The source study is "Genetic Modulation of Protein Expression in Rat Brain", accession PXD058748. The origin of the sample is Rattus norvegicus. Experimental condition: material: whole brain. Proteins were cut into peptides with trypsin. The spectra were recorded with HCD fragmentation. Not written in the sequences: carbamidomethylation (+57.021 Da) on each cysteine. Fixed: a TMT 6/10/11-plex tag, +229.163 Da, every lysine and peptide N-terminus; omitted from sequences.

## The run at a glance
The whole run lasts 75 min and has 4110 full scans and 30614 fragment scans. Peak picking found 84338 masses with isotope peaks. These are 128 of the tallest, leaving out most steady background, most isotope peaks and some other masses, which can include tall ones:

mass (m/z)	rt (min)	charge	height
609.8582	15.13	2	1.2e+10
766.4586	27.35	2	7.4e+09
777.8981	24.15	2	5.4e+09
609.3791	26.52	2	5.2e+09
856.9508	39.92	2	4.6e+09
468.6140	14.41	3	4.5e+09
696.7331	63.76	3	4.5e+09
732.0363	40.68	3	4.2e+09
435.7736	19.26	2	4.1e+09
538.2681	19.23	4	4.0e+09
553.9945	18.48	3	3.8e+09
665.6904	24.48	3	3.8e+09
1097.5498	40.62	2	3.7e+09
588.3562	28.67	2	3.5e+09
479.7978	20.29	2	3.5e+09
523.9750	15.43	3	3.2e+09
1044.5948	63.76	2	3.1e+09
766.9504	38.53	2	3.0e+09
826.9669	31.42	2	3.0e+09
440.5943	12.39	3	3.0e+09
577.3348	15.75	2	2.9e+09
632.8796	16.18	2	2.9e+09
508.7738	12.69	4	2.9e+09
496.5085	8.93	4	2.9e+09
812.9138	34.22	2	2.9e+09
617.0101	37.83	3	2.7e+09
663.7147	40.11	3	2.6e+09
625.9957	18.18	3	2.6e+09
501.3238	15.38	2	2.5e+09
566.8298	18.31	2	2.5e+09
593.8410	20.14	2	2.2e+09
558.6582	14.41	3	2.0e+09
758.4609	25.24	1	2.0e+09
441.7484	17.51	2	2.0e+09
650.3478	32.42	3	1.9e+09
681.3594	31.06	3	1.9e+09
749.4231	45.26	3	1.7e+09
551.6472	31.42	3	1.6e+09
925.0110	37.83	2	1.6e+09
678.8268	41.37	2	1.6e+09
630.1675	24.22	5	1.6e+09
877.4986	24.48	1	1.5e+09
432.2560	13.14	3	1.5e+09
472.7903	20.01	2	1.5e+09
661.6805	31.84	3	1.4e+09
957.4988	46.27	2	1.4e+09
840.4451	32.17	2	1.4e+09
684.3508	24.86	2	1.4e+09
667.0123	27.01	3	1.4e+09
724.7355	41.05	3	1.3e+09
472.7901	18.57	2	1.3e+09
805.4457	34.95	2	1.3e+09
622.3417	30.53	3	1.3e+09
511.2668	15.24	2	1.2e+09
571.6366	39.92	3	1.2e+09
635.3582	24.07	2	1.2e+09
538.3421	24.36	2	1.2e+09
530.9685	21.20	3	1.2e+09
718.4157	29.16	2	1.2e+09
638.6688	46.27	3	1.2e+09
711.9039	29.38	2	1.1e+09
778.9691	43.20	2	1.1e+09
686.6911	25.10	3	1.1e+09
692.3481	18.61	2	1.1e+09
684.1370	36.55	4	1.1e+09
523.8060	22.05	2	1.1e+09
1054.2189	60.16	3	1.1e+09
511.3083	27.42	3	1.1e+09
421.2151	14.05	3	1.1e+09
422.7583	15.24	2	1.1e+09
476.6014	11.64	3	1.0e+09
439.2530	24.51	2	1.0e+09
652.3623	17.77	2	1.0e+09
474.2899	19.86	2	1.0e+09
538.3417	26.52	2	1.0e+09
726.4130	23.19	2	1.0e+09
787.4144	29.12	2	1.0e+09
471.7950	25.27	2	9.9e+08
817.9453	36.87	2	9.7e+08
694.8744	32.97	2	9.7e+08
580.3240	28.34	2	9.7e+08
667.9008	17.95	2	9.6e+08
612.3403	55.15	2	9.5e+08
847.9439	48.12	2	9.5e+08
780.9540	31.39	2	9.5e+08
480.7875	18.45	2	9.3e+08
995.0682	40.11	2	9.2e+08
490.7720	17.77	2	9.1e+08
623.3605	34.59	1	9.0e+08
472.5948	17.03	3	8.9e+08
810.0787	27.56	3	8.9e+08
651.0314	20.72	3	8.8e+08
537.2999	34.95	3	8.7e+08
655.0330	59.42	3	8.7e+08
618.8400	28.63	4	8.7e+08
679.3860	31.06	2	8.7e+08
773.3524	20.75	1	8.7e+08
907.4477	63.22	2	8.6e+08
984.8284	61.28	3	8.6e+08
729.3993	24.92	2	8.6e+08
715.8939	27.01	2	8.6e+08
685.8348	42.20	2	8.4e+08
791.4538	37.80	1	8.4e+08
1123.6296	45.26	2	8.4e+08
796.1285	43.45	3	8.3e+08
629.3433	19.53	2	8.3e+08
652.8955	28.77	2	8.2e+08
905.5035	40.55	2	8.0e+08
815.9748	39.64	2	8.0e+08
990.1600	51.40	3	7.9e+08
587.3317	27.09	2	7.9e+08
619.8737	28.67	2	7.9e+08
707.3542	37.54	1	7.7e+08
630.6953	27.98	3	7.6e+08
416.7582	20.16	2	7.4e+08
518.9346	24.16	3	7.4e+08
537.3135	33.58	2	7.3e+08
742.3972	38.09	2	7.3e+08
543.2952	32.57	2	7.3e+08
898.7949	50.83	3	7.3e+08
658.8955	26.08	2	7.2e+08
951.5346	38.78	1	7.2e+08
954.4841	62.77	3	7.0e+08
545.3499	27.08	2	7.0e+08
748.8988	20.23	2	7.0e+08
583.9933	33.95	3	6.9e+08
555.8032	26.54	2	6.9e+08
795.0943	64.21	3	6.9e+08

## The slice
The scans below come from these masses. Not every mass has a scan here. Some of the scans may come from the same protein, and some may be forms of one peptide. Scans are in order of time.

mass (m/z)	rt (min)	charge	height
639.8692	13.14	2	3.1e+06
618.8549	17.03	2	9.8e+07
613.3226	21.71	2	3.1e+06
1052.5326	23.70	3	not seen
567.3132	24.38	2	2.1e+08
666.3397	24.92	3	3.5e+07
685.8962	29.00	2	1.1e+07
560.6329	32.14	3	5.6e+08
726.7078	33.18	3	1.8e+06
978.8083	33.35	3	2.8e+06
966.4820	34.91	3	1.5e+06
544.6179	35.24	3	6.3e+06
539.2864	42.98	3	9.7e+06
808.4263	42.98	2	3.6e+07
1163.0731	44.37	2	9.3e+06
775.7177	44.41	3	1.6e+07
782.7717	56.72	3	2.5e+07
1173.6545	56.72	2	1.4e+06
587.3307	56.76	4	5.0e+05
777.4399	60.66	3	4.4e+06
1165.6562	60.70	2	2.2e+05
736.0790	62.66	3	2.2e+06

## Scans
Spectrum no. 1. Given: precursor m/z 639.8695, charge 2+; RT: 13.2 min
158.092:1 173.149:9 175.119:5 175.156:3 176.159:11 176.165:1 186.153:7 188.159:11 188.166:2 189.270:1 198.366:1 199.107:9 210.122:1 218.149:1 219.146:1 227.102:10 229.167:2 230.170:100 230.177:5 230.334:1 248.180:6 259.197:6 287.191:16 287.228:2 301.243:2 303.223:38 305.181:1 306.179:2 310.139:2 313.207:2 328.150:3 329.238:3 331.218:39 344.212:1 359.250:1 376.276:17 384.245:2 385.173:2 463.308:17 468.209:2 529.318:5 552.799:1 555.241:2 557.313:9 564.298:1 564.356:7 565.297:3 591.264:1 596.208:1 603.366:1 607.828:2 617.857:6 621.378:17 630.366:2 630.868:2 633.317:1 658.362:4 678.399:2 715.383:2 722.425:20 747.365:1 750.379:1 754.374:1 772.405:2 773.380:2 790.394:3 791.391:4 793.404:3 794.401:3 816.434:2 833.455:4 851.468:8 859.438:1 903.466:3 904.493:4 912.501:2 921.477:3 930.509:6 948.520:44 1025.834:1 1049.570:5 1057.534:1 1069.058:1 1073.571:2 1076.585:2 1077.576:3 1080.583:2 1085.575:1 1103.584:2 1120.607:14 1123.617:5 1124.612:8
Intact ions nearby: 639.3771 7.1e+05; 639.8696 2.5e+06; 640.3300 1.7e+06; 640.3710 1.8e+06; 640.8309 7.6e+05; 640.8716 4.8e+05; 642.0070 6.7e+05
Ions assigned:
| m/z | ion |
|---|---|
| 376.276 | y1+ |
| 463.308 | y2+ |
| 564.356 | y3+ |
| 621.378 | y4+ |
| 722.425 | y5+ |
| 851.468 | y6+ |
| 948.520 | y7+ |
| 331.218 | b1+ |
| 557.313 | b3+ |
| 658.362 | b4+ |
| 715.383 | b5+ |
| 816.434 | b6+ |
| 903.466 | b7+ |
| 359.250 | y1-NH3+ |
| 603.366 | y4-H2O+ |
| 833.455 | y6-H2O+ |
| 930.509 | y7-H2O+ |
| 303.223 | a1+ |
| 529.318 | a3+ |
| 630.366 | a4+ |
| 630.868 | prec-H2O++ |
| 199.107 | internal PE-CO |
| 227.102 | internal PE |
| 310.139 | internal PET-H2O |
| 328.150 | internal PET |
| 385.173 | internal PETG |
| 230.170 | intact tag |
Sequence: TPETGTSK
P(correct): 99%

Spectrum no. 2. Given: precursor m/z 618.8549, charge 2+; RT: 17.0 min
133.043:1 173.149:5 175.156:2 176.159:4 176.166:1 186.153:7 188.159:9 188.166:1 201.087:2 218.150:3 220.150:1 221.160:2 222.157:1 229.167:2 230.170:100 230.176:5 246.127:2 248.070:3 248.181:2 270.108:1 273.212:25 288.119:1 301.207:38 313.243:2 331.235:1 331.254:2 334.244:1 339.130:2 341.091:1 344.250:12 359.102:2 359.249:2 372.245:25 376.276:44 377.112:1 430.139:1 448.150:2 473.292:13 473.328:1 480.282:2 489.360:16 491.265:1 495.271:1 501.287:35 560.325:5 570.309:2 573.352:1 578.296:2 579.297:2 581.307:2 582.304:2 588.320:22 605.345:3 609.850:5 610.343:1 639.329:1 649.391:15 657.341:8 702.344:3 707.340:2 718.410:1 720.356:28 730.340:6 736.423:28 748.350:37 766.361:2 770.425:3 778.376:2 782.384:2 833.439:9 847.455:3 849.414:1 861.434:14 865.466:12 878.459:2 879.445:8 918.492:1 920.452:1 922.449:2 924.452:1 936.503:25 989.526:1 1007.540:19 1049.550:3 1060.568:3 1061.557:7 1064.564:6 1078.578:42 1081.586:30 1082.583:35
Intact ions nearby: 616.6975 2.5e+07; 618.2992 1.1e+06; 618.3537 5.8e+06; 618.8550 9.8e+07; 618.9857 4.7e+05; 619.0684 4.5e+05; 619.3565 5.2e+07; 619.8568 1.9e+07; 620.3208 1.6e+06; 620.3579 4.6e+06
Ions assigned:
| m/z | ion |
|---|---|
| 376.276 | y1+ |
| 489.360 | y2+ |
| 649.391 | y3+ |
| 736.423 | y4+ |
| 865.466 | y5+ |
| 936.503 | y6+ |
| 301.207 | b1+ |
| 372.245 | b2+ |
| 501.287 | b3+ |
| 588.320 | b4+ |
| 748.350 | b5+ |
| 861.434 | b6+ |
| 359.249 | y1-NH3+ |
| 718.410 | y4-H2O+ |
| 847.455 | y5-H2O+ |
| 918.492 | y6-H2O+ |
| 570.309 | b4-H2O+ |
| 730.340 | b5-H2O+ |
| 273.212 | a1+ |
| 344.250 | a2+ |
| 473.292 | a3+ |
| 560.325 | a4+ |
| 720.356 | a5+ |
| 833.439 | a6+ |
| 609.850 | prec-H2O++ |
| 610.343 | prec-NH3++ |
| 201.087 | internal AE |
| 248.070 | internal SC |
| 270.108 | internal AES-H2O |
| 288.119 | internal AES |
| 359.102 | internal ESC-H2O |
| 377.112 | internal ESC |
| 448.150 | internal AESC |
| 133.043 | imm(C(cam)) |
| 230.170 | intact tag |
Sequence: AAESCIK
P(correct): 99%

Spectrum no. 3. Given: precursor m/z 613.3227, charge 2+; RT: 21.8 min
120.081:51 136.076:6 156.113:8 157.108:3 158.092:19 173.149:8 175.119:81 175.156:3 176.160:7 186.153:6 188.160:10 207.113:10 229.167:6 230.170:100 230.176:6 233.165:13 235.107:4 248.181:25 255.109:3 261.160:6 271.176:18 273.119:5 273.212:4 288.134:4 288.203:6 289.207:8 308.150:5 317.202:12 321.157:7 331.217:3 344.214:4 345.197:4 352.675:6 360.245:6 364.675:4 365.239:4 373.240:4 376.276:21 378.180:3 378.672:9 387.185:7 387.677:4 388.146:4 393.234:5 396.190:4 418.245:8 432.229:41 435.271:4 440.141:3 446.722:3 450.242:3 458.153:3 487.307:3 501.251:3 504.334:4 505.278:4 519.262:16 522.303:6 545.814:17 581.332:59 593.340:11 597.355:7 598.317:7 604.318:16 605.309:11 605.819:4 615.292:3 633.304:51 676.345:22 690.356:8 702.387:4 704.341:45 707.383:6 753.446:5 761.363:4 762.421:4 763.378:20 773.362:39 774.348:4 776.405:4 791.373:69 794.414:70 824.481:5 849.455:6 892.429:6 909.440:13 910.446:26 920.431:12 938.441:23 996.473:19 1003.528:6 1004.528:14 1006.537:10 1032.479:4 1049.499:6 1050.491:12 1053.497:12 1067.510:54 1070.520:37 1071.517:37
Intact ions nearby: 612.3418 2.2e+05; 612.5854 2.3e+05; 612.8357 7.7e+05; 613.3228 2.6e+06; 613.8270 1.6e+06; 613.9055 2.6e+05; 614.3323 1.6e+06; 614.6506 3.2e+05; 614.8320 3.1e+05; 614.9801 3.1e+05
Ions assigned:
| m/z | ion |
|---|---|
| 175.119 | y1+ |
| 288.203 | y2+ |
| 435.271 | y3+ |
| 522.303 | y4+ |
| 593.340 | y5+ |
| 707.383 | y6+ |
| 794.414 | y7+ |
| 909.440 | y8+ |
| 317.202 | b1+ |
| 432.229 | b2+ |
| 519.262 | b3+ |
| 633.304 | b4+ |
| 704.341 | b5+ |
| 791.373 | b6+ |
| 938.441 | b7+ |
| 157.108 | y1-H2O+ |
| 158.092 | y1-NH3+ |
| 271.176 | y2-NH3+ |
| 418.245 | y3-NH3+ |
| 505.278 | y4-NH3+ |
| 690.356 | y6-NH3+ |
| 776.405 | y7-H2O+ |
| 501.251 | b3-H2O+ |
| 615.292 | b4-H2O+ |
| 773.362 | b6-H2O+ |
| 774.348 | b6-NH3+ |
| 920.431 | b7-H2O+ |
| 289.207 | a1+ |
| 605.309 | a4+ |
| 676.345 | a5+ |
| 763.378 | a6+ |
| 910.446 | a7+ |
| 604.318 | prec-H2O++ |
| 207.113 | internal SF-CO |
| 233.165 | internal FL-CO |
| 235.107 | internal SF |
| 255.109 | internal SNA-H2O |
| 261.160 | internal FL |
| 273.119 | internal SNA |
| 388.146 | internal DSNA |
| 120.081 | imm(F) |
| 230.170 | intact tag |
Sequence: SDSNASFLR
P(correct): 99%

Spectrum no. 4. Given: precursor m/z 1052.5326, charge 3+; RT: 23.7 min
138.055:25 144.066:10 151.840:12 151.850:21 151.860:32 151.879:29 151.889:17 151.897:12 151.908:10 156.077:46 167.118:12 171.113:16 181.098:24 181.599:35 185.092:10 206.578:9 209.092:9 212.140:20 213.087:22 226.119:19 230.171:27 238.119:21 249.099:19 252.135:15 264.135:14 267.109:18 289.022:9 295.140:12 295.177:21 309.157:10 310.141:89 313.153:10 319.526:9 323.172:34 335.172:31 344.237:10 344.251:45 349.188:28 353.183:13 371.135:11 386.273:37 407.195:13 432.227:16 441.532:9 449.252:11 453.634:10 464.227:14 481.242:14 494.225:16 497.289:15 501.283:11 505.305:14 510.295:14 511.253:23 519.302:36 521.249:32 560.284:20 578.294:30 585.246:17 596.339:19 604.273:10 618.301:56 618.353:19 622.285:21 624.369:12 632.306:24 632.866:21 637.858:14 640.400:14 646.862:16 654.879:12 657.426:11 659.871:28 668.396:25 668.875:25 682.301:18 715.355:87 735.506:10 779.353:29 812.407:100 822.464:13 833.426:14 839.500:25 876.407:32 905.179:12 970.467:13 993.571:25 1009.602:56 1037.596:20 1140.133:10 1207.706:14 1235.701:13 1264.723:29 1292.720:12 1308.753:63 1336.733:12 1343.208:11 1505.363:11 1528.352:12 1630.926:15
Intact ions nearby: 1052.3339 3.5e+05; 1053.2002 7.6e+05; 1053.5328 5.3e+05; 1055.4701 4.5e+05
Ions assigned:
| m/z | ion |
|---|---|
| 156.077 | y1+ |
| 585.246 | y5+ |
| 682.301 | y6+ |
| 779.353 | y7+ |
| 876.407 | y8+ |
| 386.273 | b1+ |
| 839.500 | b6+ |
| 1037.596 | b8+ |
| 519.302 | b8++ |
| 1235.701 | b10+ |
| 618.353 | b10++ |
| 668.875 | b11++ |
| 267.109 | y2-NH3+ |
| 464.227 | y4-CH4SO+ |
| 521.249 | y5-CH4SO+ |
| 618.301 | y6-CH4SO+ |
| 715.355 | y7-CH4SO+ |
| 812.407 | y8-CH4SO+ |
| 494.225 | y9-NH3++ |
| 668.396 | b4-NH3+ |
| 822.464 | b6-NH3+ |
| 510.295 | b8-H2O++ |
| 659.871 | b11-H2O++ |
| 1009.602 | a8+ |
| 1207.706 | a10+ |
| 252.135 | internal PGP |
| 295.140 | internal PSQ-H2O |
| 310.141 | internal PPD |
| 313.153 | internal PSQ |
| 323.172 | internal PPQ |
| 349.188 | internal PPPG |
| 353.183 | internal TPGP |
| 407.195 | internal PPDP |
| 622.285 | internal PPDPSQ |
| 632.306 | internal PPQPPD |
| 230.171 | intact tag |
Sequence: RPTTPGPTPTTPPQPPDPSQPPPGPM[Oxidation]QH
P(correct): 90%

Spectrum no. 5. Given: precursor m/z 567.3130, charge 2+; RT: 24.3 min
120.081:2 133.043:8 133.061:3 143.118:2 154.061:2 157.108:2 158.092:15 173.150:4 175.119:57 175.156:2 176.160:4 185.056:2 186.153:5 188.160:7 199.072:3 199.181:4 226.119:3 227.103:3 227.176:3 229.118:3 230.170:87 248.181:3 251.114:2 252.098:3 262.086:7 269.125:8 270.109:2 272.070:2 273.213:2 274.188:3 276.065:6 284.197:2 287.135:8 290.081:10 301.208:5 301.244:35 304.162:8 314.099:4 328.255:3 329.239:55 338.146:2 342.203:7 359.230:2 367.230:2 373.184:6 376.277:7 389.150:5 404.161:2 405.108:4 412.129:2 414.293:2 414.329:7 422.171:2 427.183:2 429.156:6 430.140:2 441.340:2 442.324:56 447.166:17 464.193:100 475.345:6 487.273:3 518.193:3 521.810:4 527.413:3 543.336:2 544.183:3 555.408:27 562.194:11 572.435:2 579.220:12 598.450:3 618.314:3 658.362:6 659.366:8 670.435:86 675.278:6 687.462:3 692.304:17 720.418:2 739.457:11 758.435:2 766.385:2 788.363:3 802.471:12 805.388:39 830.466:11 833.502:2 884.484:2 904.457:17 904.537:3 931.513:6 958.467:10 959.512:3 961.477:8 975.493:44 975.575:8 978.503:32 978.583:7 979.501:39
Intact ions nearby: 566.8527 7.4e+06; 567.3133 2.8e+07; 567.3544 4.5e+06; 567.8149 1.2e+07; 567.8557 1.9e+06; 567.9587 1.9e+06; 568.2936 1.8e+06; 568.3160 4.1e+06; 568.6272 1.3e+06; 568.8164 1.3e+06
Ions assigned:
| m/z | ion |
|---|---|
| 175.119 | y1+ |
| 304.162 | y2+ |
| 464.193 | y3+ |
| 579.220 | y4+ |
| 692.304 | y5+ |
| 805.388 | y6+ |
| 329.239 | b1+ |
| 442.324 | b2+ |
| 555.408 | b3+ |
| 670.435 | b4+ |
| 830.466 | b5+ |
| 959.512 | b6+ |
| 157.108 | y1-H2O+ |
| 158.092 | y1-NH3+ |
| 287.135 | y2-NH3+ |
| 447.166 | y3-NH3+ |
| 562.194 | y4-NH3+ |
| 675.278 | y5-NH3+ |
| 338.146 | y5-NH3++ |
| 788.363 | y6-NH3+ |
| 301.244 | a1+ |
| 414.329 | a2+ |
| 527.413 | a3+ |
| 802.471 | a5+ |
| 931.513 | a6+ |
| 199.181 | internal IL-CO |
| 227.176 | internal IL |
| 229.118 | internal LD |
| 262.086 | internal CE-CO |
| 272.070 | internal CE-H2O |
| 276.065 | internal DC |
| 290.081 | internal CE |
| 342.203 | internal ILD |
| 389.150 | internal LDC |
| 405.108 | internal DCE |
| 518.193 | internal LDCE |
| 133.043 | imm(C(cam)) |
| 230.170 | intact tag |
Sequence: VILDCER
P(correct): 99%

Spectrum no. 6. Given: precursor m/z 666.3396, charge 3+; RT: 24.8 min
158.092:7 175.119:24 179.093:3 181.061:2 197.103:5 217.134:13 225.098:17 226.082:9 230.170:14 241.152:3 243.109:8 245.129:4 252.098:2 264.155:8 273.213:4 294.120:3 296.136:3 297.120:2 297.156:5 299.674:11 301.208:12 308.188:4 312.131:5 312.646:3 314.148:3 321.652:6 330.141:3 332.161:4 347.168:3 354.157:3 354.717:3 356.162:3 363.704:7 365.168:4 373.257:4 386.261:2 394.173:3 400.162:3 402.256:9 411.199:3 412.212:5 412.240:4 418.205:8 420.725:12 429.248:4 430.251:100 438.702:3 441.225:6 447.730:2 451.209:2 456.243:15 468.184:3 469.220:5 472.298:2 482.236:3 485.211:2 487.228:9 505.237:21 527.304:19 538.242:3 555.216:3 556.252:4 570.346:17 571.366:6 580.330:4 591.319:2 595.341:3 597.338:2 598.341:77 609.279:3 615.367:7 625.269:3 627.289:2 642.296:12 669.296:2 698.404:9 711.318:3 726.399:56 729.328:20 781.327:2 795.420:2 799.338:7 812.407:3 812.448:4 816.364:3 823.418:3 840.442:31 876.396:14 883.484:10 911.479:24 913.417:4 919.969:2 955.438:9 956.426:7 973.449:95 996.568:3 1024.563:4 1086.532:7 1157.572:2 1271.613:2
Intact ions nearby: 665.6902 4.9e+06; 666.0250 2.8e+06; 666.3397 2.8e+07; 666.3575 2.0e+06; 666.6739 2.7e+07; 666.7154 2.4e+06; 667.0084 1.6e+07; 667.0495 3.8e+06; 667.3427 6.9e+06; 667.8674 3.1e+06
Ions assigned:
| m/z | ion |
|---|---|
| 175.119 | y1+ |
| 347.168 | y3+ |
| 418.205 | y4+ |
| 505.237 | y5+ |
| 642.296 | y6+ |
| 321.652 | y6++ |
| 729.328 | y7+ |
| 365.168 | y7++ |
| 876.396 | y8+ |
| 438.702 | y8++ |
| 973.449 | y9+ |
| 487.228 | y9++ |
| 1086.532 | y10+ |
| 1157.572 | y11+ |
| 1271.613 | y12+ |
| 301.208 | b1+ |
| 430.251 | b2+ |
| 527.304 | b3+ |
| 598.341 | b4+ |
| 726.399 | b5+ |
| 840.442 | b6+ |
| 911.479 | b7+ |
| 1024.563 | b8+ |
| 158.092 | y1-NH3+ |
| 330.141 | y3-NH3+ |
| 625.269 | y6-NH3+ |
| 312.646 | y6-H2O++ |
| 711.318 | y7-H2O+ |
| 356.162 | y7-H2O++ |
| 955.438 | y9-H2O+ |
| 956.426 | y9-NH3+ |
| 412.240 | b2-H2O+ |
| 580.330 | b4-H2O+ |
| 823.418 | b6-NH3+ |
| 273.213 | a1+ |
| 402.256 | a2+ |
| 570.346 | a4+ |
| 698.404 | a5+ |
| 812.448 | a6+ |
| 883.484 | a7+ |
| 996.568 | a8+ |
| 197.103 | internal SH-CO |
| 217.134 | internal PF-CO |
| 225.098 | internal SH |
| 243.109 | internal QN |
| 245.129 | internal PF |
| 294.120 | internal SHS-H2O |
| 296.136 | internal HSA |
| 297.156 | internal PAQ |
| 312.131 | internal SHS |
| 314.148 | internal AQN |
| 332.161 | internal PFS |
| 411.199 | internal PAQN |
| 429.248 | internal ALPF |
| 469.220 | internal PFSH |
| 482.236 | internal PAQNA |
| 556.252 | internal PFSHS |
| 627.289 | internal PFSHSA |
| 230.170 | intact tag |
Sequence: AEPAQNALPFSHSAGDR
P(correct): 99%

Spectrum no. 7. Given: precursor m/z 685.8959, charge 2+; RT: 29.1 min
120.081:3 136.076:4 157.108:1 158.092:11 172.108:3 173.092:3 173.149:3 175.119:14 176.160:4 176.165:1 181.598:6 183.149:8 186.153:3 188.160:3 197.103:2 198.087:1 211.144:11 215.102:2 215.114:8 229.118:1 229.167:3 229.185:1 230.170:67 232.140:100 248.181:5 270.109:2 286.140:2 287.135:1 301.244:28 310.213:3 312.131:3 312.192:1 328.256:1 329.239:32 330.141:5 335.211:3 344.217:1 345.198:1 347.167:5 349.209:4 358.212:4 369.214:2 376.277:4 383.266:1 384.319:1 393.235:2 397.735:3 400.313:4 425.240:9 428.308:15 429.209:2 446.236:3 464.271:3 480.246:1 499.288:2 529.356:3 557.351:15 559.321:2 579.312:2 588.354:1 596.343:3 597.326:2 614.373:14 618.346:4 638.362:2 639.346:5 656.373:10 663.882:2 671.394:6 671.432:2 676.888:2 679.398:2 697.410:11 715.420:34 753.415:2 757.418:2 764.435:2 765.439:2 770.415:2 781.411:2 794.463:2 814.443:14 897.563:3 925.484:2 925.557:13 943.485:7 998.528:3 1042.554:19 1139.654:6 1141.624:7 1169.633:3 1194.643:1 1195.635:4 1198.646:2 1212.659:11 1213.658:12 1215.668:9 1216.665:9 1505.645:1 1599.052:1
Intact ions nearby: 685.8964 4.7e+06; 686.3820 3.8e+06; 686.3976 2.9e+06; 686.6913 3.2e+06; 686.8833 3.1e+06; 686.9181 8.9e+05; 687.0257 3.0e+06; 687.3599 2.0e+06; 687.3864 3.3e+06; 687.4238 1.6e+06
Ions assigned:
| m/z | ion |
|---|---|
| 175.119 | y1+ |
| 232.140 | y2+ |
| 347.167 | y3+ |
| 446.236 | y4+ |
| 559.321 | y5+ |
| 656.373 | y6+ |
| 757.418 | y7+ |
| 814.443 | y8+ |
| 943.485 | y9+ |
| 1042.554 | y10+ |
| 329.239 | b1+ |
| 428.308 | b2+ |
| 557.351 | b3+ |
| 614.373 | b4+ |
| 715.420 | b5+ |
| 925.557 | b7+ |
| 1139.654 | b9+ |
| 157.108 | y1-H2O+ |
| 158.092 | y1-NH3+ |
| 215.114 | y2-NH3+ |
| 330.141 | y3-NH3+ |
| 429.209 | y4-NH3+ |
| 638.362 | y6-H2O+ |
| 639.346 | y6-NH3+ |
| 697.410 | b5-H2O+ |
| 794.463 | b6-H2O+ |
| 301.244 | a1+ |
| 400.313 | a2+ |
| 529.356 | a3+ |
| 897.563 | a7+ |
| 676.888 | prec-H2O++ |
| 183.149 | internal PL-CO |
| 211.144 | internal PL |
| 215.102 | internal VD |
| 229.118 | internal VE |
| 286.140 | internal VEG |
| 310.213 | internal PLV |
| 312.192 | internal TPL |
| 369.214 | internal GTPL |
| 425.240 | internal PLVD |
| 230.170 | intact tag |
Sequence: VVEGTPLVDGR
P(correct): 99%

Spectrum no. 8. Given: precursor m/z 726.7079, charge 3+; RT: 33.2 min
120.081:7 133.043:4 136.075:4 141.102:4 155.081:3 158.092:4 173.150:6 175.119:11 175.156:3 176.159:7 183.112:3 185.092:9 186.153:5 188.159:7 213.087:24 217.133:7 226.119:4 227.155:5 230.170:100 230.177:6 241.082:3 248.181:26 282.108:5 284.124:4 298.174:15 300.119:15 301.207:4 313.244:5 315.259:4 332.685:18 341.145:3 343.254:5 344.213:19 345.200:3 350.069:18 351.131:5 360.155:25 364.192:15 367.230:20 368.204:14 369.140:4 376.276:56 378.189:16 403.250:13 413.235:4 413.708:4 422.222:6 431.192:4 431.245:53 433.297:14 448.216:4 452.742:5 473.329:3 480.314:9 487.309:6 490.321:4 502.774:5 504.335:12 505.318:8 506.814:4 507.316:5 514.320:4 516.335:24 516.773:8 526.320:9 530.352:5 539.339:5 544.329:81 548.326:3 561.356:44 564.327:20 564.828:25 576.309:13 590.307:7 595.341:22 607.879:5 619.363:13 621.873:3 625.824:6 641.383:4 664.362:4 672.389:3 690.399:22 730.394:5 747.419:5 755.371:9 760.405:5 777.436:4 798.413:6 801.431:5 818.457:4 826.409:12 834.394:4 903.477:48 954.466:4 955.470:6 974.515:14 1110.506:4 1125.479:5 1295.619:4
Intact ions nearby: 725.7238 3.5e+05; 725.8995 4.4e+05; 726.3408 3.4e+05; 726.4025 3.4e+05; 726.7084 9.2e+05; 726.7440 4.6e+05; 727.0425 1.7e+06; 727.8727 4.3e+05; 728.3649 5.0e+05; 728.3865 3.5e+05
Ions assigned:
| m/z | ion |
|---|---|
| 376.276 | y1+ |
| 504.335 | y2+ |
| 561.356 | y3+ |
| 690.399 | y4+ |
| 818.457 | y5+ |
| 344.213 | b1+ |
| 431.245 | b2+ |
| 544.329 | b3+ |
| 641.383 | b4+ |
| 903.477 | b6+ |
| 974.515 | b7+ |
| 487.309 | y2-NH3+ |
| 672.389 | y4-H2O+ |
| 801.431 | y5-NH3+ |
| 413.235 | b2-H2O+ |
| 526.320 | b3-H2O+ |
| 403.250 | a2+ |
| 516.335 | a3+ |
| 282.108 | internal PDS-H2O |
| 284.124 | internal DAP |
| 298.174 | internal SLP |
| 300.119 | internal PDS |
| 360.155 | internal PFD |
| 431.192 | internal PFDA |
| 120.081 | imm(F) |
| 230.170 | intact tag |
Sequence: NSLPFDAPDSSQEGQK
P(correct): 99%
Probably co-isolated: LFEASVETGDR/2 at m/z 726.88, with y1+ 175.119, y4+ 448.216, b2+ 490.321, b3+ 619.363, b5+ 777.436, y8+ 834.394, y10+ 1110.506

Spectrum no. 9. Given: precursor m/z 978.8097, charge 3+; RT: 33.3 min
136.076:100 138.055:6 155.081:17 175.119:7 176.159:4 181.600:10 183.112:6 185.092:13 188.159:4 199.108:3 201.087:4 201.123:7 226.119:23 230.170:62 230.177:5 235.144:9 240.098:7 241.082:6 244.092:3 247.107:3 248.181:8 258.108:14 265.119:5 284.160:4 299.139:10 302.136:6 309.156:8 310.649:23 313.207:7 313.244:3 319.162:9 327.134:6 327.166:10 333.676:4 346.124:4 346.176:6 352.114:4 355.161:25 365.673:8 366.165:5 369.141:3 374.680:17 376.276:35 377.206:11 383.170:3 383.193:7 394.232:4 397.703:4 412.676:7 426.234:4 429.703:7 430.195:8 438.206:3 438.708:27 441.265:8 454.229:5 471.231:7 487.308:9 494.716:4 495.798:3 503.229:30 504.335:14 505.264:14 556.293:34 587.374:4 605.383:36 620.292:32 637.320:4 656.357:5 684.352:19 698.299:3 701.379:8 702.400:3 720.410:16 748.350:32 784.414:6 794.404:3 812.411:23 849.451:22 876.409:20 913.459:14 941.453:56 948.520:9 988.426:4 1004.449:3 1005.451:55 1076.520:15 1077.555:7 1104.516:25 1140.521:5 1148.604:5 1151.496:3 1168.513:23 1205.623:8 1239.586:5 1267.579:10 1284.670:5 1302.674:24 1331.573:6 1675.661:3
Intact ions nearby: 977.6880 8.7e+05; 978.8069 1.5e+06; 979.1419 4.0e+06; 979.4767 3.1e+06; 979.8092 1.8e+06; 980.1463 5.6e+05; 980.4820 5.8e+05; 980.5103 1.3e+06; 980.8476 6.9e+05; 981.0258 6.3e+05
Ions assigned:
| m/z | ion |
|---|---|
| 376.276 | y1+ |
| 504.335 | y2+ |
| 605.383 | y3+ |
| 720.410 | y4+ |
| 849.451 | y5+ |
| 948.520 | y6+ |
| 1077.555 | y7+ |
| 1148.604 | y8+ |
| 1205.623 | y9+ |
| 1302.674 | y10+ |
| 377.206 | b1+ |
| 505.264 | b2+ |
| 620.292 | b3+ |
| 748.350 | b4+ |
| 876.409 | b5+ |
| 1005.451 | b6+ |
| 1168.513 | b7+ |
| 1331.573 | b8+ |
| 487.308 | y2-NH3+ |
| 587.374 | y3-H2O+ |
| 702.400 | y4-H2O+ |
| 1284.670 | y10-H2O+ |
| 441.265 | b2-CH4SO+ |
| 556.293 | b3-CH4SO+ |
| 684.352 | b4-CH4SO+ |
| 812.411 | b5-CH4SO+ |
| 941.453 | b6-CH4SO+ |
| 988.426 | b6-NH3+ |
| 1104.516 | b7-CH4SO+ |
| 1151.496 | b7-NH3+ |
| 1267.579 | b8-CH4SO+ |
| 1140.521 | a7+ |
| 226.119 | internal PGA |
| 240.098 | internal GAE-H2O |
| 258.108 | internal GAE |
| 327.166 | internal TPGA |
| 346.124 | internal EDT |
| 355.161 | internal PGAE |
| 454.229 | internal PGAEV |
| 136.076 | imm(Y) |
| 230.170 | intact tag |
Sequence: M[Oxidation]QDQQEYYVTTPGAEVEDTQK
P(correct): 99%

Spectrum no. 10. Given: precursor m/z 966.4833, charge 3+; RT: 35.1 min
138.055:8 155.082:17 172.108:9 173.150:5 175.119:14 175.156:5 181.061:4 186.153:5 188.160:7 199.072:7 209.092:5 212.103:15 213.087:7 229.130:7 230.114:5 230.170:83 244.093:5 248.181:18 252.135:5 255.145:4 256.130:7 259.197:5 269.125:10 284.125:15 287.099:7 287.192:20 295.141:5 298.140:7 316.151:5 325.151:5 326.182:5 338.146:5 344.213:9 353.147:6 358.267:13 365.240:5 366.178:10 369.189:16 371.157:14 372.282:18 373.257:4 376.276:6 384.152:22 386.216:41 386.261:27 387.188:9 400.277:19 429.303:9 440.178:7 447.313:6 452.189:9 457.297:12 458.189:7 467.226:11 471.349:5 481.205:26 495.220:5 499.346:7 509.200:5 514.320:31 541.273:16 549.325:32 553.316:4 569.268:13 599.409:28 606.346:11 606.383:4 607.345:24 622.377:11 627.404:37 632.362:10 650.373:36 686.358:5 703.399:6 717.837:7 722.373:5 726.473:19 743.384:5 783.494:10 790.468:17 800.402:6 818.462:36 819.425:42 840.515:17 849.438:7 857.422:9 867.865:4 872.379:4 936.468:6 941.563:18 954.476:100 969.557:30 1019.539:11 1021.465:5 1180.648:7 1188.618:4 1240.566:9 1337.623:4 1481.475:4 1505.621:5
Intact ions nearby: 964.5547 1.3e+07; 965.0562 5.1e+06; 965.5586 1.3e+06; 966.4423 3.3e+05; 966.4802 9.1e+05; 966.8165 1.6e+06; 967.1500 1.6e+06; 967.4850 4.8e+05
Ions assigned:
| m/z | ion |
|---|---|
| 175.119 | y1+ |
| 386.216 | y4+ |
| 686.358 | y8+ |
| 743.384 | y9+ |
| 800.402 | y10+ |
| 857.422 | y11+ |
| 954.476 | y12+ |
| 1240.566 | y16+ |
| 1337.623 | y17+ |
| 717.837 | y18++ |
| 287.192 | b1+ |
| 344.213 | b2+ |
| 457.297 | b3+ |
| 514.320 | b4+ |
| 627.404 | b5+ |
| 726.473 | b6+ |
| 783.494 | b7+ |
| 840.515 | b8+ |
| 969.557 | b9+ |
| 1180.648 | b12+ |
| 369.189 | y4-NH3+ |
| 936.468 | y12-H2O+ |
| 259.197 | a1+ |
| 429.303 | a3+ |
| 599.409 | a5+ |
| 941.563 | a9+ |
| 212.103 | internal PGG |
| 244.093 | internal GGE |
| 252.135 | internal PPG |
| 269.125 | internal GGPG |
| 284.125 | internal GEP |
| 287.099 | internal GGGD |
| 366.178 | internal PGGPG |
| 384.152 | internal PGGGD |
| 481.205 | internal PPGGGD |
| 495.220 | internal PGGPGE |
| 230.170 | intact tag |
Sequence: GGLGLVGGEPGGPGEPPGGGDPGGGSGGVPGGR
P(correct): 99%

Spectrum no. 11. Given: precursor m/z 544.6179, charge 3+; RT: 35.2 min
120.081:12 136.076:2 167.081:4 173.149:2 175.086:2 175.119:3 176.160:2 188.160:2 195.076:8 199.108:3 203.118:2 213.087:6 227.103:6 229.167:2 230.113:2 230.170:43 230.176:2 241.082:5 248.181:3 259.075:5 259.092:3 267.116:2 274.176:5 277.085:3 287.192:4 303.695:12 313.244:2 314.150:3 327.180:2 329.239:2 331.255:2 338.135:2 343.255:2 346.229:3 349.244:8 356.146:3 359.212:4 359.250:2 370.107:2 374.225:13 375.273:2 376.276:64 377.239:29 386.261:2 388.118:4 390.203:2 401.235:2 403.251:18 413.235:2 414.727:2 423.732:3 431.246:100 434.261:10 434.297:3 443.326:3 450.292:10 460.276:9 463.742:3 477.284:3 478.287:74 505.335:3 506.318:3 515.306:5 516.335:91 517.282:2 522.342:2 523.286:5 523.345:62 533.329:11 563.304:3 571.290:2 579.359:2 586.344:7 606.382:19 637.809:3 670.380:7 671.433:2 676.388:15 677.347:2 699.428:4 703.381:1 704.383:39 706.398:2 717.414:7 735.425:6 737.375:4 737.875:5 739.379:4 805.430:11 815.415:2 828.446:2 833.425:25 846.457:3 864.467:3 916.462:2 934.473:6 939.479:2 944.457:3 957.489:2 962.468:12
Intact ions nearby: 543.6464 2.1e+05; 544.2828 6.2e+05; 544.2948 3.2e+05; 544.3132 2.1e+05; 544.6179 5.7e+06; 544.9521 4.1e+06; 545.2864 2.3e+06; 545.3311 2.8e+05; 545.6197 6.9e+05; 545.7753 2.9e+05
Ions assigned:
| m/z | ion |
|---|---|
| 376.276 | y1+ |
| 523.345 | y2+ |
| 670.380 | y3+ |
| 377.239 | b1+ |
| 478.287 | b2+ |
| 704.383 | b4+ |
| 833.425 | b5+ |
| 962.468 | b6+ |
| 359.250 | y1-NH3+ |
| 505.335 | y2-H2O+ |
| 506.318 | y2-NH3+ |
| 606.382 | y3-CH4SO+ |
| 327.180 | y3-NH3++ |
| 735.425 | y4-CH4SO+ |
| 864.467 | y5-CH4SO+ |
| 460.276 | b2-H2O+ |
| 815.415 | b5-H2O+ |
| 944.457 | b6-H2O+ |
| 349.244 | a1+ |
| 450.292 | a2+ |
| 676.388 | a4+ |
| 805.430 | a5+ |
| 934.473 | a6+ |
| 523.286 | prec-CH4SO+++ |
| 338.135 | internal PEE-H2O |
| 356.146 | internal PEE |
| 120.081 | imm(F) |
| 230.170 | intact tag |
Sequence: FTPEEEM[Oxidation]FK
P(correct): 99%

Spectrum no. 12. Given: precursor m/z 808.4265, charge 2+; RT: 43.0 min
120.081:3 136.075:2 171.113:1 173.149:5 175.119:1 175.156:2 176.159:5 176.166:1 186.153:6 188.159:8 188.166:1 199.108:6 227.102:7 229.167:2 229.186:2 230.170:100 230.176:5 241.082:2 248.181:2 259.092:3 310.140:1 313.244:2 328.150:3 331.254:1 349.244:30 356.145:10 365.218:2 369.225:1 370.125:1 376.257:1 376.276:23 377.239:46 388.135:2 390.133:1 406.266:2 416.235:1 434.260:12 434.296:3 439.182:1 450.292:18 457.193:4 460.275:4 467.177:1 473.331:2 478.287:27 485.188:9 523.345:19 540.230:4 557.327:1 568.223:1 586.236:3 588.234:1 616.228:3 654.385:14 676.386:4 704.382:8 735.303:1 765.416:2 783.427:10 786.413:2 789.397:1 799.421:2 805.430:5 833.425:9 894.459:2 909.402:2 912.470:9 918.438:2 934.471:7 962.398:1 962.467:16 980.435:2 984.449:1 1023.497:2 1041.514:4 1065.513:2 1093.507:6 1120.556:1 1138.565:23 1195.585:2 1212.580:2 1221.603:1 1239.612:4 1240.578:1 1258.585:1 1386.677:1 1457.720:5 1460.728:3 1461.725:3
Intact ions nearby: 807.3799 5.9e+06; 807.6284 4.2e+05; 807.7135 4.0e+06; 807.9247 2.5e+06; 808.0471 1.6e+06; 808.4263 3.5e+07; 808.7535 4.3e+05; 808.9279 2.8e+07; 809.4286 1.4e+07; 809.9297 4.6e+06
Compared with scan 11, the neutral mass is about 15.99 Da lighter. The peaks in common include that scan's b1+, b2+, b4+, b5+, b6+, y1+ and y2+. Shifted by that mass: that scan's y3+ to 654.385.
Ions assigned:
| m/z | ion |
|---|---|
| 376.276 | y1+ |
| 523.345 | y2+ |
| 654.385 | y3+ |
| 783.427 | y4+ |
| 912.470 | y5+ |
| 1041.514 | y6+ |
| 1138.565 | y7+ |
| 1239.612 | y8+ |
| 377.239 | b1+ |
| 478.287 | b2+ |
| 704.382 | b4+ |
| 833.425 | b5+ |
| 962.467 | b6+ |
| 1093.507 | b7+ |
| 1240.578 | b8+ |
| 765.416 | y4-H2O+ |
| 894.459 | y5-H2O+ |
| 1023.497 | y6-H2O+ |
| 1120.556 | y7-H2O+ |
| 1221.603 | y8-H2O+ |
| 460.275 | b2-H2O+ |
| 557.327 | b3-H2O+ |
| 349.244 | a1+ |
| 450.292 | a2+ |
| 676.386 | a4+ |
| 805.430 | a5+ |
| 934.471 | a6+ |
| 1065.513 | a7+ |
| 1212.580 | a8+ |
| 799.421 | prec-H2O++ |
| 171.113 | internal TP-CO |
| 199.108 | internal TP |
| 227.102 | internal PE |
| 241.082 | internal EE-H2O |
| 259.092 | internal EE |
| 310.140 | internal TPE-H2O |
| 328.150 | internal TPE |
| 356.145 | internal PEE |
| 370.125 | internal EEE-H2O |
| 388.135 | internal EEE |
| 390.133 | internal EEM |
| 457.193 | internal TPEE |
| 485.188 | internal PEEE |
| 616.228 | internal PEEEM |
| 120.081 | imm(F) |
| 230.170 | intact tag |
Sequence: FTPEEEMFK
P(correct): 99%

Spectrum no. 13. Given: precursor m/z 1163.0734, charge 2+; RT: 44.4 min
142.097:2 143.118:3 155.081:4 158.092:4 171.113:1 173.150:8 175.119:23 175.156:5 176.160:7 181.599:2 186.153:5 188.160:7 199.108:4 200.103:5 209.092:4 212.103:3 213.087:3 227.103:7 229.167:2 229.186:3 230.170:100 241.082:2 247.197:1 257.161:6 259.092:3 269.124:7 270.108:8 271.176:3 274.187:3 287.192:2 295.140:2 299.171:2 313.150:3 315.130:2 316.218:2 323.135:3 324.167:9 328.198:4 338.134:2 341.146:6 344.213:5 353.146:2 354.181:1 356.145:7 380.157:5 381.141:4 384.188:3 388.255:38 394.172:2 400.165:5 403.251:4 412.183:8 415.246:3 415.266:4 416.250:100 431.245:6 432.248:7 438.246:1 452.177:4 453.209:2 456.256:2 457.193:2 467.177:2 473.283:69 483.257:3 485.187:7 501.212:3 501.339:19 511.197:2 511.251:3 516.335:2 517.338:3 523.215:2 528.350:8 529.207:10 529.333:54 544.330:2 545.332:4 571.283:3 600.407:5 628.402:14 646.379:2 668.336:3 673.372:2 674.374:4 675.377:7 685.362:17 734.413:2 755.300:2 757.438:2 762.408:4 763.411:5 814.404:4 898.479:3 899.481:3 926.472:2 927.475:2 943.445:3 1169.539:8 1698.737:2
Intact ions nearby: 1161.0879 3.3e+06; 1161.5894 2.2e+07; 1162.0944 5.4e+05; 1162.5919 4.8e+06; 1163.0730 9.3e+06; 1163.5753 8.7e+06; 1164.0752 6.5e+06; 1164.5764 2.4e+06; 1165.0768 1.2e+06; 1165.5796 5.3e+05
Ions assigned:
| m/z | ion |
|---|---|
| 175.119 | y1+ |
| 274.187 | y2+ |
| 473.283 | y5+ |
| 685.362 | y7+ |
| 814.404 | y8+ |
| 943.445 | y9+ |
| 1169.539 | y11+ |
| 416.250 | b1+ |
| 529.333 | b2+ |
| 628.402 | b3+ |
| 158.092 | y1-NH3+ |
| 257.161 | y2-NH3+ |
| 328.198 | y3-NH3+ |
| 456.256 | y5-NH3+ |
| 571.283 | y6-NH3+ |
| 668.336 | y7-NH3+ |
| 388.255 | a1+ |
| 501.339 | a2+ |
| 600.407 | a3+ |
| 143.118 | internal AV-CO |
| 155.081 | internal PG |
| 171.113 | internal AV |
| 199.108 | internal EP-CO |
| 200.103 | internal GAA |
| 209.092 | internal EP-H2O |
| 212.103 | internal PGG |
| 213.087 | internal PD |
| 227.103 | internal EP |
| 241.082 | internal EE-H2O |
| 259.092 | internal EE |
| 269.124 | internal PGGG |
| 270.108 | internal PDG |
| 299.171 | internal GAAV |
| 315.130 | internal DGAA |
| 338.134 | internal EPE-H2O |
| 341.146 | internal PDGA |
| 356.145 | internal EPE |
| 400.165 | internal PGGGM |
| 412.183 | internal PDGAA |
| 485.187 | internal EPEE |
| 511.251 | internal PDGAAV |
| 529.207 | internal PGGGME |
| 230.170 | intact tag |
Sequence: WIVPGGGMEPEEEPDGAAVR
P(correct): 99%

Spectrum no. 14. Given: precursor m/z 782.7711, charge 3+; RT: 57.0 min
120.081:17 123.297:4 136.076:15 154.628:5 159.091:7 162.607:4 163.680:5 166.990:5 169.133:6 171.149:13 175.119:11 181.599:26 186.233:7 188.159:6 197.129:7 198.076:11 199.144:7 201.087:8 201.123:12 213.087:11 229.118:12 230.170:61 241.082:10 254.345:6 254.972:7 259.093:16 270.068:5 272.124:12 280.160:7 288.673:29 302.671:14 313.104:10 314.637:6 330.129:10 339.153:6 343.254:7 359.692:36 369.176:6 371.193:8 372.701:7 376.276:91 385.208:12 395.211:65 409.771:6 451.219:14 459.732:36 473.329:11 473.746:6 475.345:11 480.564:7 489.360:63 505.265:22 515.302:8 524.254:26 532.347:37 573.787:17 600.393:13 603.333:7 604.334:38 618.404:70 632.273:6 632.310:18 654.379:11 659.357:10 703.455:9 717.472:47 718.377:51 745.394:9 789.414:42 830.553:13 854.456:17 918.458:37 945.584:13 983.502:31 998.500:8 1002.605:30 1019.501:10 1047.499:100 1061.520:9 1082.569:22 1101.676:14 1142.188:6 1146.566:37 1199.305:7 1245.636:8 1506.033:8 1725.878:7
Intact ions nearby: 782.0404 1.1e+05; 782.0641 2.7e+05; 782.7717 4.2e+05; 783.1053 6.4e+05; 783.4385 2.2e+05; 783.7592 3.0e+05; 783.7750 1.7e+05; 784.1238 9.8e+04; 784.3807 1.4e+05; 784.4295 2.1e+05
Ions assigned:
| m/z | ion |
|---|---|
| 376.276 | y1+ |
| 489.360 | y2+ |
| 618.404 | y3+ |
| 717.472 | y4+ |
| 830.553 | y5+ |
| 945.584 | y6+ |
| 1002.605 | y7+ |
| 1101.676 | y8+ |
| 505.265 | b2+ |
| 604.334 | b3+ |
| 718.377 | b4+ |
| 789.414 | b5+ |
| 918.458 | b6+ |
| 1047.499 | b7+ |
| 1146.566 | b8+ |
| 1245.636 | b9+ |
| 600.393 | y3-H2O+ |
| 654.379 | b4-CH4SO+ |
| 854.456 | b6-CH4SO+ |
| 983.502 | b7-CH4SO+ |
| 1082.569 | b8-CH4SO+ |
| 1019.501 | a7+ |
| 171.149 | internal VV-CO |
| 199.144 | internal VV |
| 201.087 | internal AE |
| 201.123 | internal EV-CO |
| 229.118 | internal EV |
| 241.082 | internal EE-H2O |
| 259.093 | internal EE |
| 272.124 | internal VGD |
| 330.129 | internal AEE |
| 371.193 | internal VVGD |
| 385.208 | internal VGDL |
| 230.170 | intact tag |
Sequence: M[Oxidation]QVNAEEVVVGDLVEIK
P(correct): 99%

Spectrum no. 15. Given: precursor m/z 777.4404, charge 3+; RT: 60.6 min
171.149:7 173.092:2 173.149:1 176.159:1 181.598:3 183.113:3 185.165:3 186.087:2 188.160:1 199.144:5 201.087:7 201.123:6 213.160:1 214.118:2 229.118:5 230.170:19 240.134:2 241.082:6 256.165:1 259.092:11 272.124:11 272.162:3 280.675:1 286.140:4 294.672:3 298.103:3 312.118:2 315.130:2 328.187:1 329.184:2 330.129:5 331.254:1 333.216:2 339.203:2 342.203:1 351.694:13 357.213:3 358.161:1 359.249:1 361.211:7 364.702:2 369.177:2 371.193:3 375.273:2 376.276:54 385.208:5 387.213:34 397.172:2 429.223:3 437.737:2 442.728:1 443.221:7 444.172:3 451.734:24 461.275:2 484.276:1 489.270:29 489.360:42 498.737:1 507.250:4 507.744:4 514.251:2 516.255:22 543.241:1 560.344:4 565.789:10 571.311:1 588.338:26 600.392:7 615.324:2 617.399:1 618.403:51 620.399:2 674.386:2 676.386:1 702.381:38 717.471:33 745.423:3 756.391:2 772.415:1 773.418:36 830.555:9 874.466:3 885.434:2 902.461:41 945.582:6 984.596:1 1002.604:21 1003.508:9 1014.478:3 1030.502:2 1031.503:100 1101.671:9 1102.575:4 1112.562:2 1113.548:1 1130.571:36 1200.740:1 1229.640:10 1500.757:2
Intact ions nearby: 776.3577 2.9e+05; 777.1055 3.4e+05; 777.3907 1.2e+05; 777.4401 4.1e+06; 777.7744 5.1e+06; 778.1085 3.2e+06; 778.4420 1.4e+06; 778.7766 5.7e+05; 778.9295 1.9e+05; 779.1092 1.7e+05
Relative to scan 14, the neutral mass is about 15.99 Da lighter. Recurring here: scan 14's y1+, y2+, y3+, y4+, y5+, y6+, y7+ and y8+. Moved by the same mass: scan 14's b2+ to 489.270, b3+ to 588.338, b4+ to 702.381, b5+ to 773.418, b6+ to 902.461.
Ions assigned:
| m/z | ion |
|---|---|
| 376.276 | y1+ |
| 489.360 | y2+ |
| 618.403 | y3+ |
| 717.471 | y4+ |
| 830.555 | y5+ |
| 945.582 | y6+ |
| 1002.604 | y7+ |
| 1101.671 | y8+ |
| 1200.740 | y9+ |
| 361.211 | b1+ |
| 489.270 | b2+ |
| 588.338 | b3+ |
| 702.381 | b4+ |
| 773.418 | b5+ |
| 902.461 | b6+ |
| 1031.503 | b7+ |
| 1130.571 | b8+ |
| 1229.640 | b9+ |
| 1500.757 | b12+ |
| 359.249 | y1-NH3+ |
| 600.392 | y3-H2O+ |
| 984.596 | y7-H2O+ |
| 571.311 | b3-NH3+ |
| 756.391 | b5-NH3+ |
| 885.434 | b6-NH3+ |
| 1014.478 | b7-NH3+ |
| 1112.562 | b8-H2O+ |
| 1113.548 | b8-NH3+ |
| 333.216 | a1+ |
| 461.275 | a2+ |
| 560.344 | a3+ |
| 674.386 | a4+ |
| 745.423 | a5+ |
| 874.466 | a6+ |
| 1003.508 | a7+ |
| 1102.575 | a8+ |
| 171.149 | internal VV-CO |
| 173.092 | internal AE-CO |
| 185.165 | internal LV-CO |
| 186.087 | internal NA |
| 199.144 | internal VV |
| 201.087 | internal AE |
| 201.123 | internal EV-CO |
| 213.160 | internal LV |
| 214.118 | internal VN |
| 229.118 | internal EV |
| 241.082 | internal EE-H2O |
| 256.165 | internal VVG |
| 259.092 | internal EE |
| 272.124 | internal VGD |
| 286.140 | internal GDL |
| 312.118 | internal AEE-H2O |
| 315.130 | internal NAE |
| 328.187 | internal EVV |
| 330.129 | internal AEE |
| 342.203 | internal LVE |
| 358.161 | internal EEV |
| 371.193 | internal VVGD |
| 385.208 | internal VGDL |
| 444.172 | internal NAEE |
| 230.170 | intact tag |
Sequence: MQVNAEEVVVGDLVEIK
P(correct): 99%

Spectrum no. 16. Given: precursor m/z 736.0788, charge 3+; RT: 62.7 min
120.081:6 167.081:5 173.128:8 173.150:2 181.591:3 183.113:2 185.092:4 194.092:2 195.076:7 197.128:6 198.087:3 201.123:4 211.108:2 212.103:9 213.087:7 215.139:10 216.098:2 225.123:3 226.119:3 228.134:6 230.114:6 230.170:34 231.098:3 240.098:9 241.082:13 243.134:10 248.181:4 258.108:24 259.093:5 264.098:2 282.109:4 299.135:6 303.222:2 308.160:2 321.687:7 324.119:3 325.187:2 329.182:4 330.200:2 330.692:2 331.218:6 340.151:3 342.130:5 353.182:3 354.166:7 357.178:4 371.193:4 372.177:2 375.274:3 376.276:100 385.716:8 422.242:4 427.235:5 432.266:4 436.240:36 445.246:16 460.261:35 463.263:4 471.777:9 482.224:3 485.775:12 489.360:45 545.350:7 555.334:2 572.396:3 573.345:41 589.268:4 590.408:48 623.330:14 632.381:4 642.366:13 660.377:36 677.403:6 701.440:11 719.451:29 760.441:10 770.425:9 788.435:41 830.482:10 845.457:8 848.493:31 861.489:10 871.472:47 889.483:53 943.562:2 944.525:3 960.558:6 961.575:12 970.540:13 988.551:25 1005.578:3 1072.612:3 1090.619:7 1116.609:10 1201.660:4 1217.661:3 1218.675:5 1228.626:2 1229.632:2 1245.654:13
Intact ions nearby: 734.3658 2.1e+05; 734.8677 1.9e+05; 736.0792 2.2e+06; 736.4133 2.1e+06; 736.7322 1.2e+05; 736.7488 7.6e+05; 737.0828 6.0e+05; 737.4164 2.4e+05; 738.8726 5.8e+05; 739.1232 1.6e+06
Ions assigned:
| m/z | ion |
|---|---|
| 376.276 | y1+ |
| 489.360 | y2+ |
| 590.408 | y3+ |
| 719.451 | y4+ |
| 848.493 | y5+ |
| 961.575 | y6+ |
| 1090.619 | y7+ |
| 1218.675 | y8+ |
| 331.218 | b1+ |
| 460.261 | b2+ |
| 573.345 | b3+ |
| 660.377 | b4+ |
| 788.435 | b5+ |
| 889.483 | b6+ |
| 988.551 | b7+ |
| 1116.609 | b8+ |
| 1245.654 | b9+ |
| 572.396 | y3-H2O+ |
| 701.440 | y4-H2O+ |
| 830.482 | y5-H2O+ |
| 943.562 | y6-H2O+ |
| 1072.612 | y7-H2O+ |
| 1201.660 | y8-NH3+ |
| 555.334 | b3-H2O+ |
| 642.366 | b4-H2O+ |
| 770.425 | b5-H2O+ |
| 871.472 | b6-H2O+ |
| 970.540 | b7-H2O+ |
| 1228.626 | b9-NH3+ |
| 303.222 | a1+ |
| 432.266 | a2+ |
| 545.350 | a3+ |
| 632.381 | a4+ |
| 760.441 | a5+ |
| 861.489 | a6+ |
| 960.558 | a7+ |
| 1217.661 | a9+ |
| 173.128 | internal LS-CO |
| 183.113 | internal LS-H2O |
| 197.128 | internal TL-H2O |
| 198.087 | internal SQ-H2O |
| 201.123 | internal LS |
| 212.103 | internal QT-H2O |
| 213.087 | internal ET-H2O |
| 215.139 | internal TL |
| 216.098 | internal SQ |
| 225.123 | internal EL-H2O |
| 228.134 | internal VQ |
| 230.114 | internal QT |
| 231.098 | internal ET |
| 240.098 | internal QE-H2O |
| 241.082 | internal EE-H2O |
| 243.134 | internal EL |
| 258.108 | internal QE |
| 259.093 | internal EE |
| 329.182 | internal LSQ |
| 353.182 | internal QEL-H2O |
| 354.166 | internal ELE-H2O |
| 357.178 | internal VQE |
| 371.193 | internal QEL |
| 372.177 | internal ELE |
| 230.170 | intact tag |
| 1229.632 | b9-NH3+ isotope |
Sequence: TELSQTVQELEETLK
P(correct): 99%

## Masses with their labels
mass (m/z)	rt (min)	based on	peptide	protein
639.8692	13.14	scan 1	TPETGTSK	Slc1a4
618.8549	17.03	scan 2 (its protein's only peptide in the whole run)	AAESCIK	Cnr1 (rests on one peptide)
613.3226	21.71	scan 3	SDSNASFLR	Ank2
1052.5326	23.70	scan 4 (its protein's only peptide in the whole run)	RPTTPGPTPTTPPQPPDPSQPPPGPM[Oxidation]QH	Ppp1r11 (rests on one peptide)
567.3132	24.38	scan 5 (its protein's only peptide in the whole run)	VILDCER	Gria2 (rests on one peptide)
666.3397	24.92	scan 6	AEPAQNALPFSHSAGDR	Homer1
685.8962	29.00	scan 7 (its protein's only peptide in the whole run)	VVEGTPLVDGR	Lbr (rests on one peptide)
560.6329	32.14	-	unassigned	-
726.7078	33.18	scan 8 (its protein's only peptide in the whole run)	NSLPFDAPDSSQEGQK	Hycc2 (rests on one peptide)
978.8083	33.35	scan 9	M[Oxidation]QDQQEYYVTTPGAEVEDTQK	Ank2
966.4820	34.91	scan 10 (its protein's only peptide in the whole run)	GGLGLVGGEPGGPGEPPGGGDPGGGSGGVPGGR	Pbx2 (rests on one peptide)
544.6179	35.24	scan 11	FTPEEEM[Oxidation]FK	Ank2
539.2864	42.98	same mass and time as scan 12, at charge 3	FTPEEEMFK	Ank2
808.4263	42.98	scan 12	FTPEEEMFK	Ank2
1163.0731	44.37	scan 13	WIVPGGGMEPEEEPDGAAVR	Nudt11
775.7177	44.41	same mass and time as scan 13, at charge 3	WIVPGGGMEPEEEPDGAAVR	Nudt11
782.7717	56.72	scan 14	M[Oxidation]QVNAEEVVVGDLVEIK	Atp1a3
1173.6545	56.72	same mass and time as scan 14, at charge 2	M[Oxidation]QVNAEEVVVGDLVEIK	Atp1a3
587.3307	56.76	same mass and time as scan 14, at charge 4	M[Oxidation]QVNAEEVVVGDLVEIK	Atp1a3
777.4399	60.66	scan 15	MQVNAEEVVVGDLVEIK	Atp1a3
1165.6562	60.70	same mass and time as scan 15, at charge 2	MQVNAEEVVVGDLVEIK	Atp1a3
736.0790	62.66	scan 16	TELSQTVQELEETLK	Homer1

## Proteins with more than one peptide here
- Scans 3, 9, 11 and 12: 3 peptides of Ankyrin 2 (Ank2, A0A0G2KAS9). These scans cover residues 44-52, 2594-2602 and 3762-3782 of its 4013 residues.
- Scans 6 and 16: 2 peptides of Homer protein homolog 1 (Homer1, Q9Z214). These scans cover residues 164-180 and 259-273 of its 366 residues.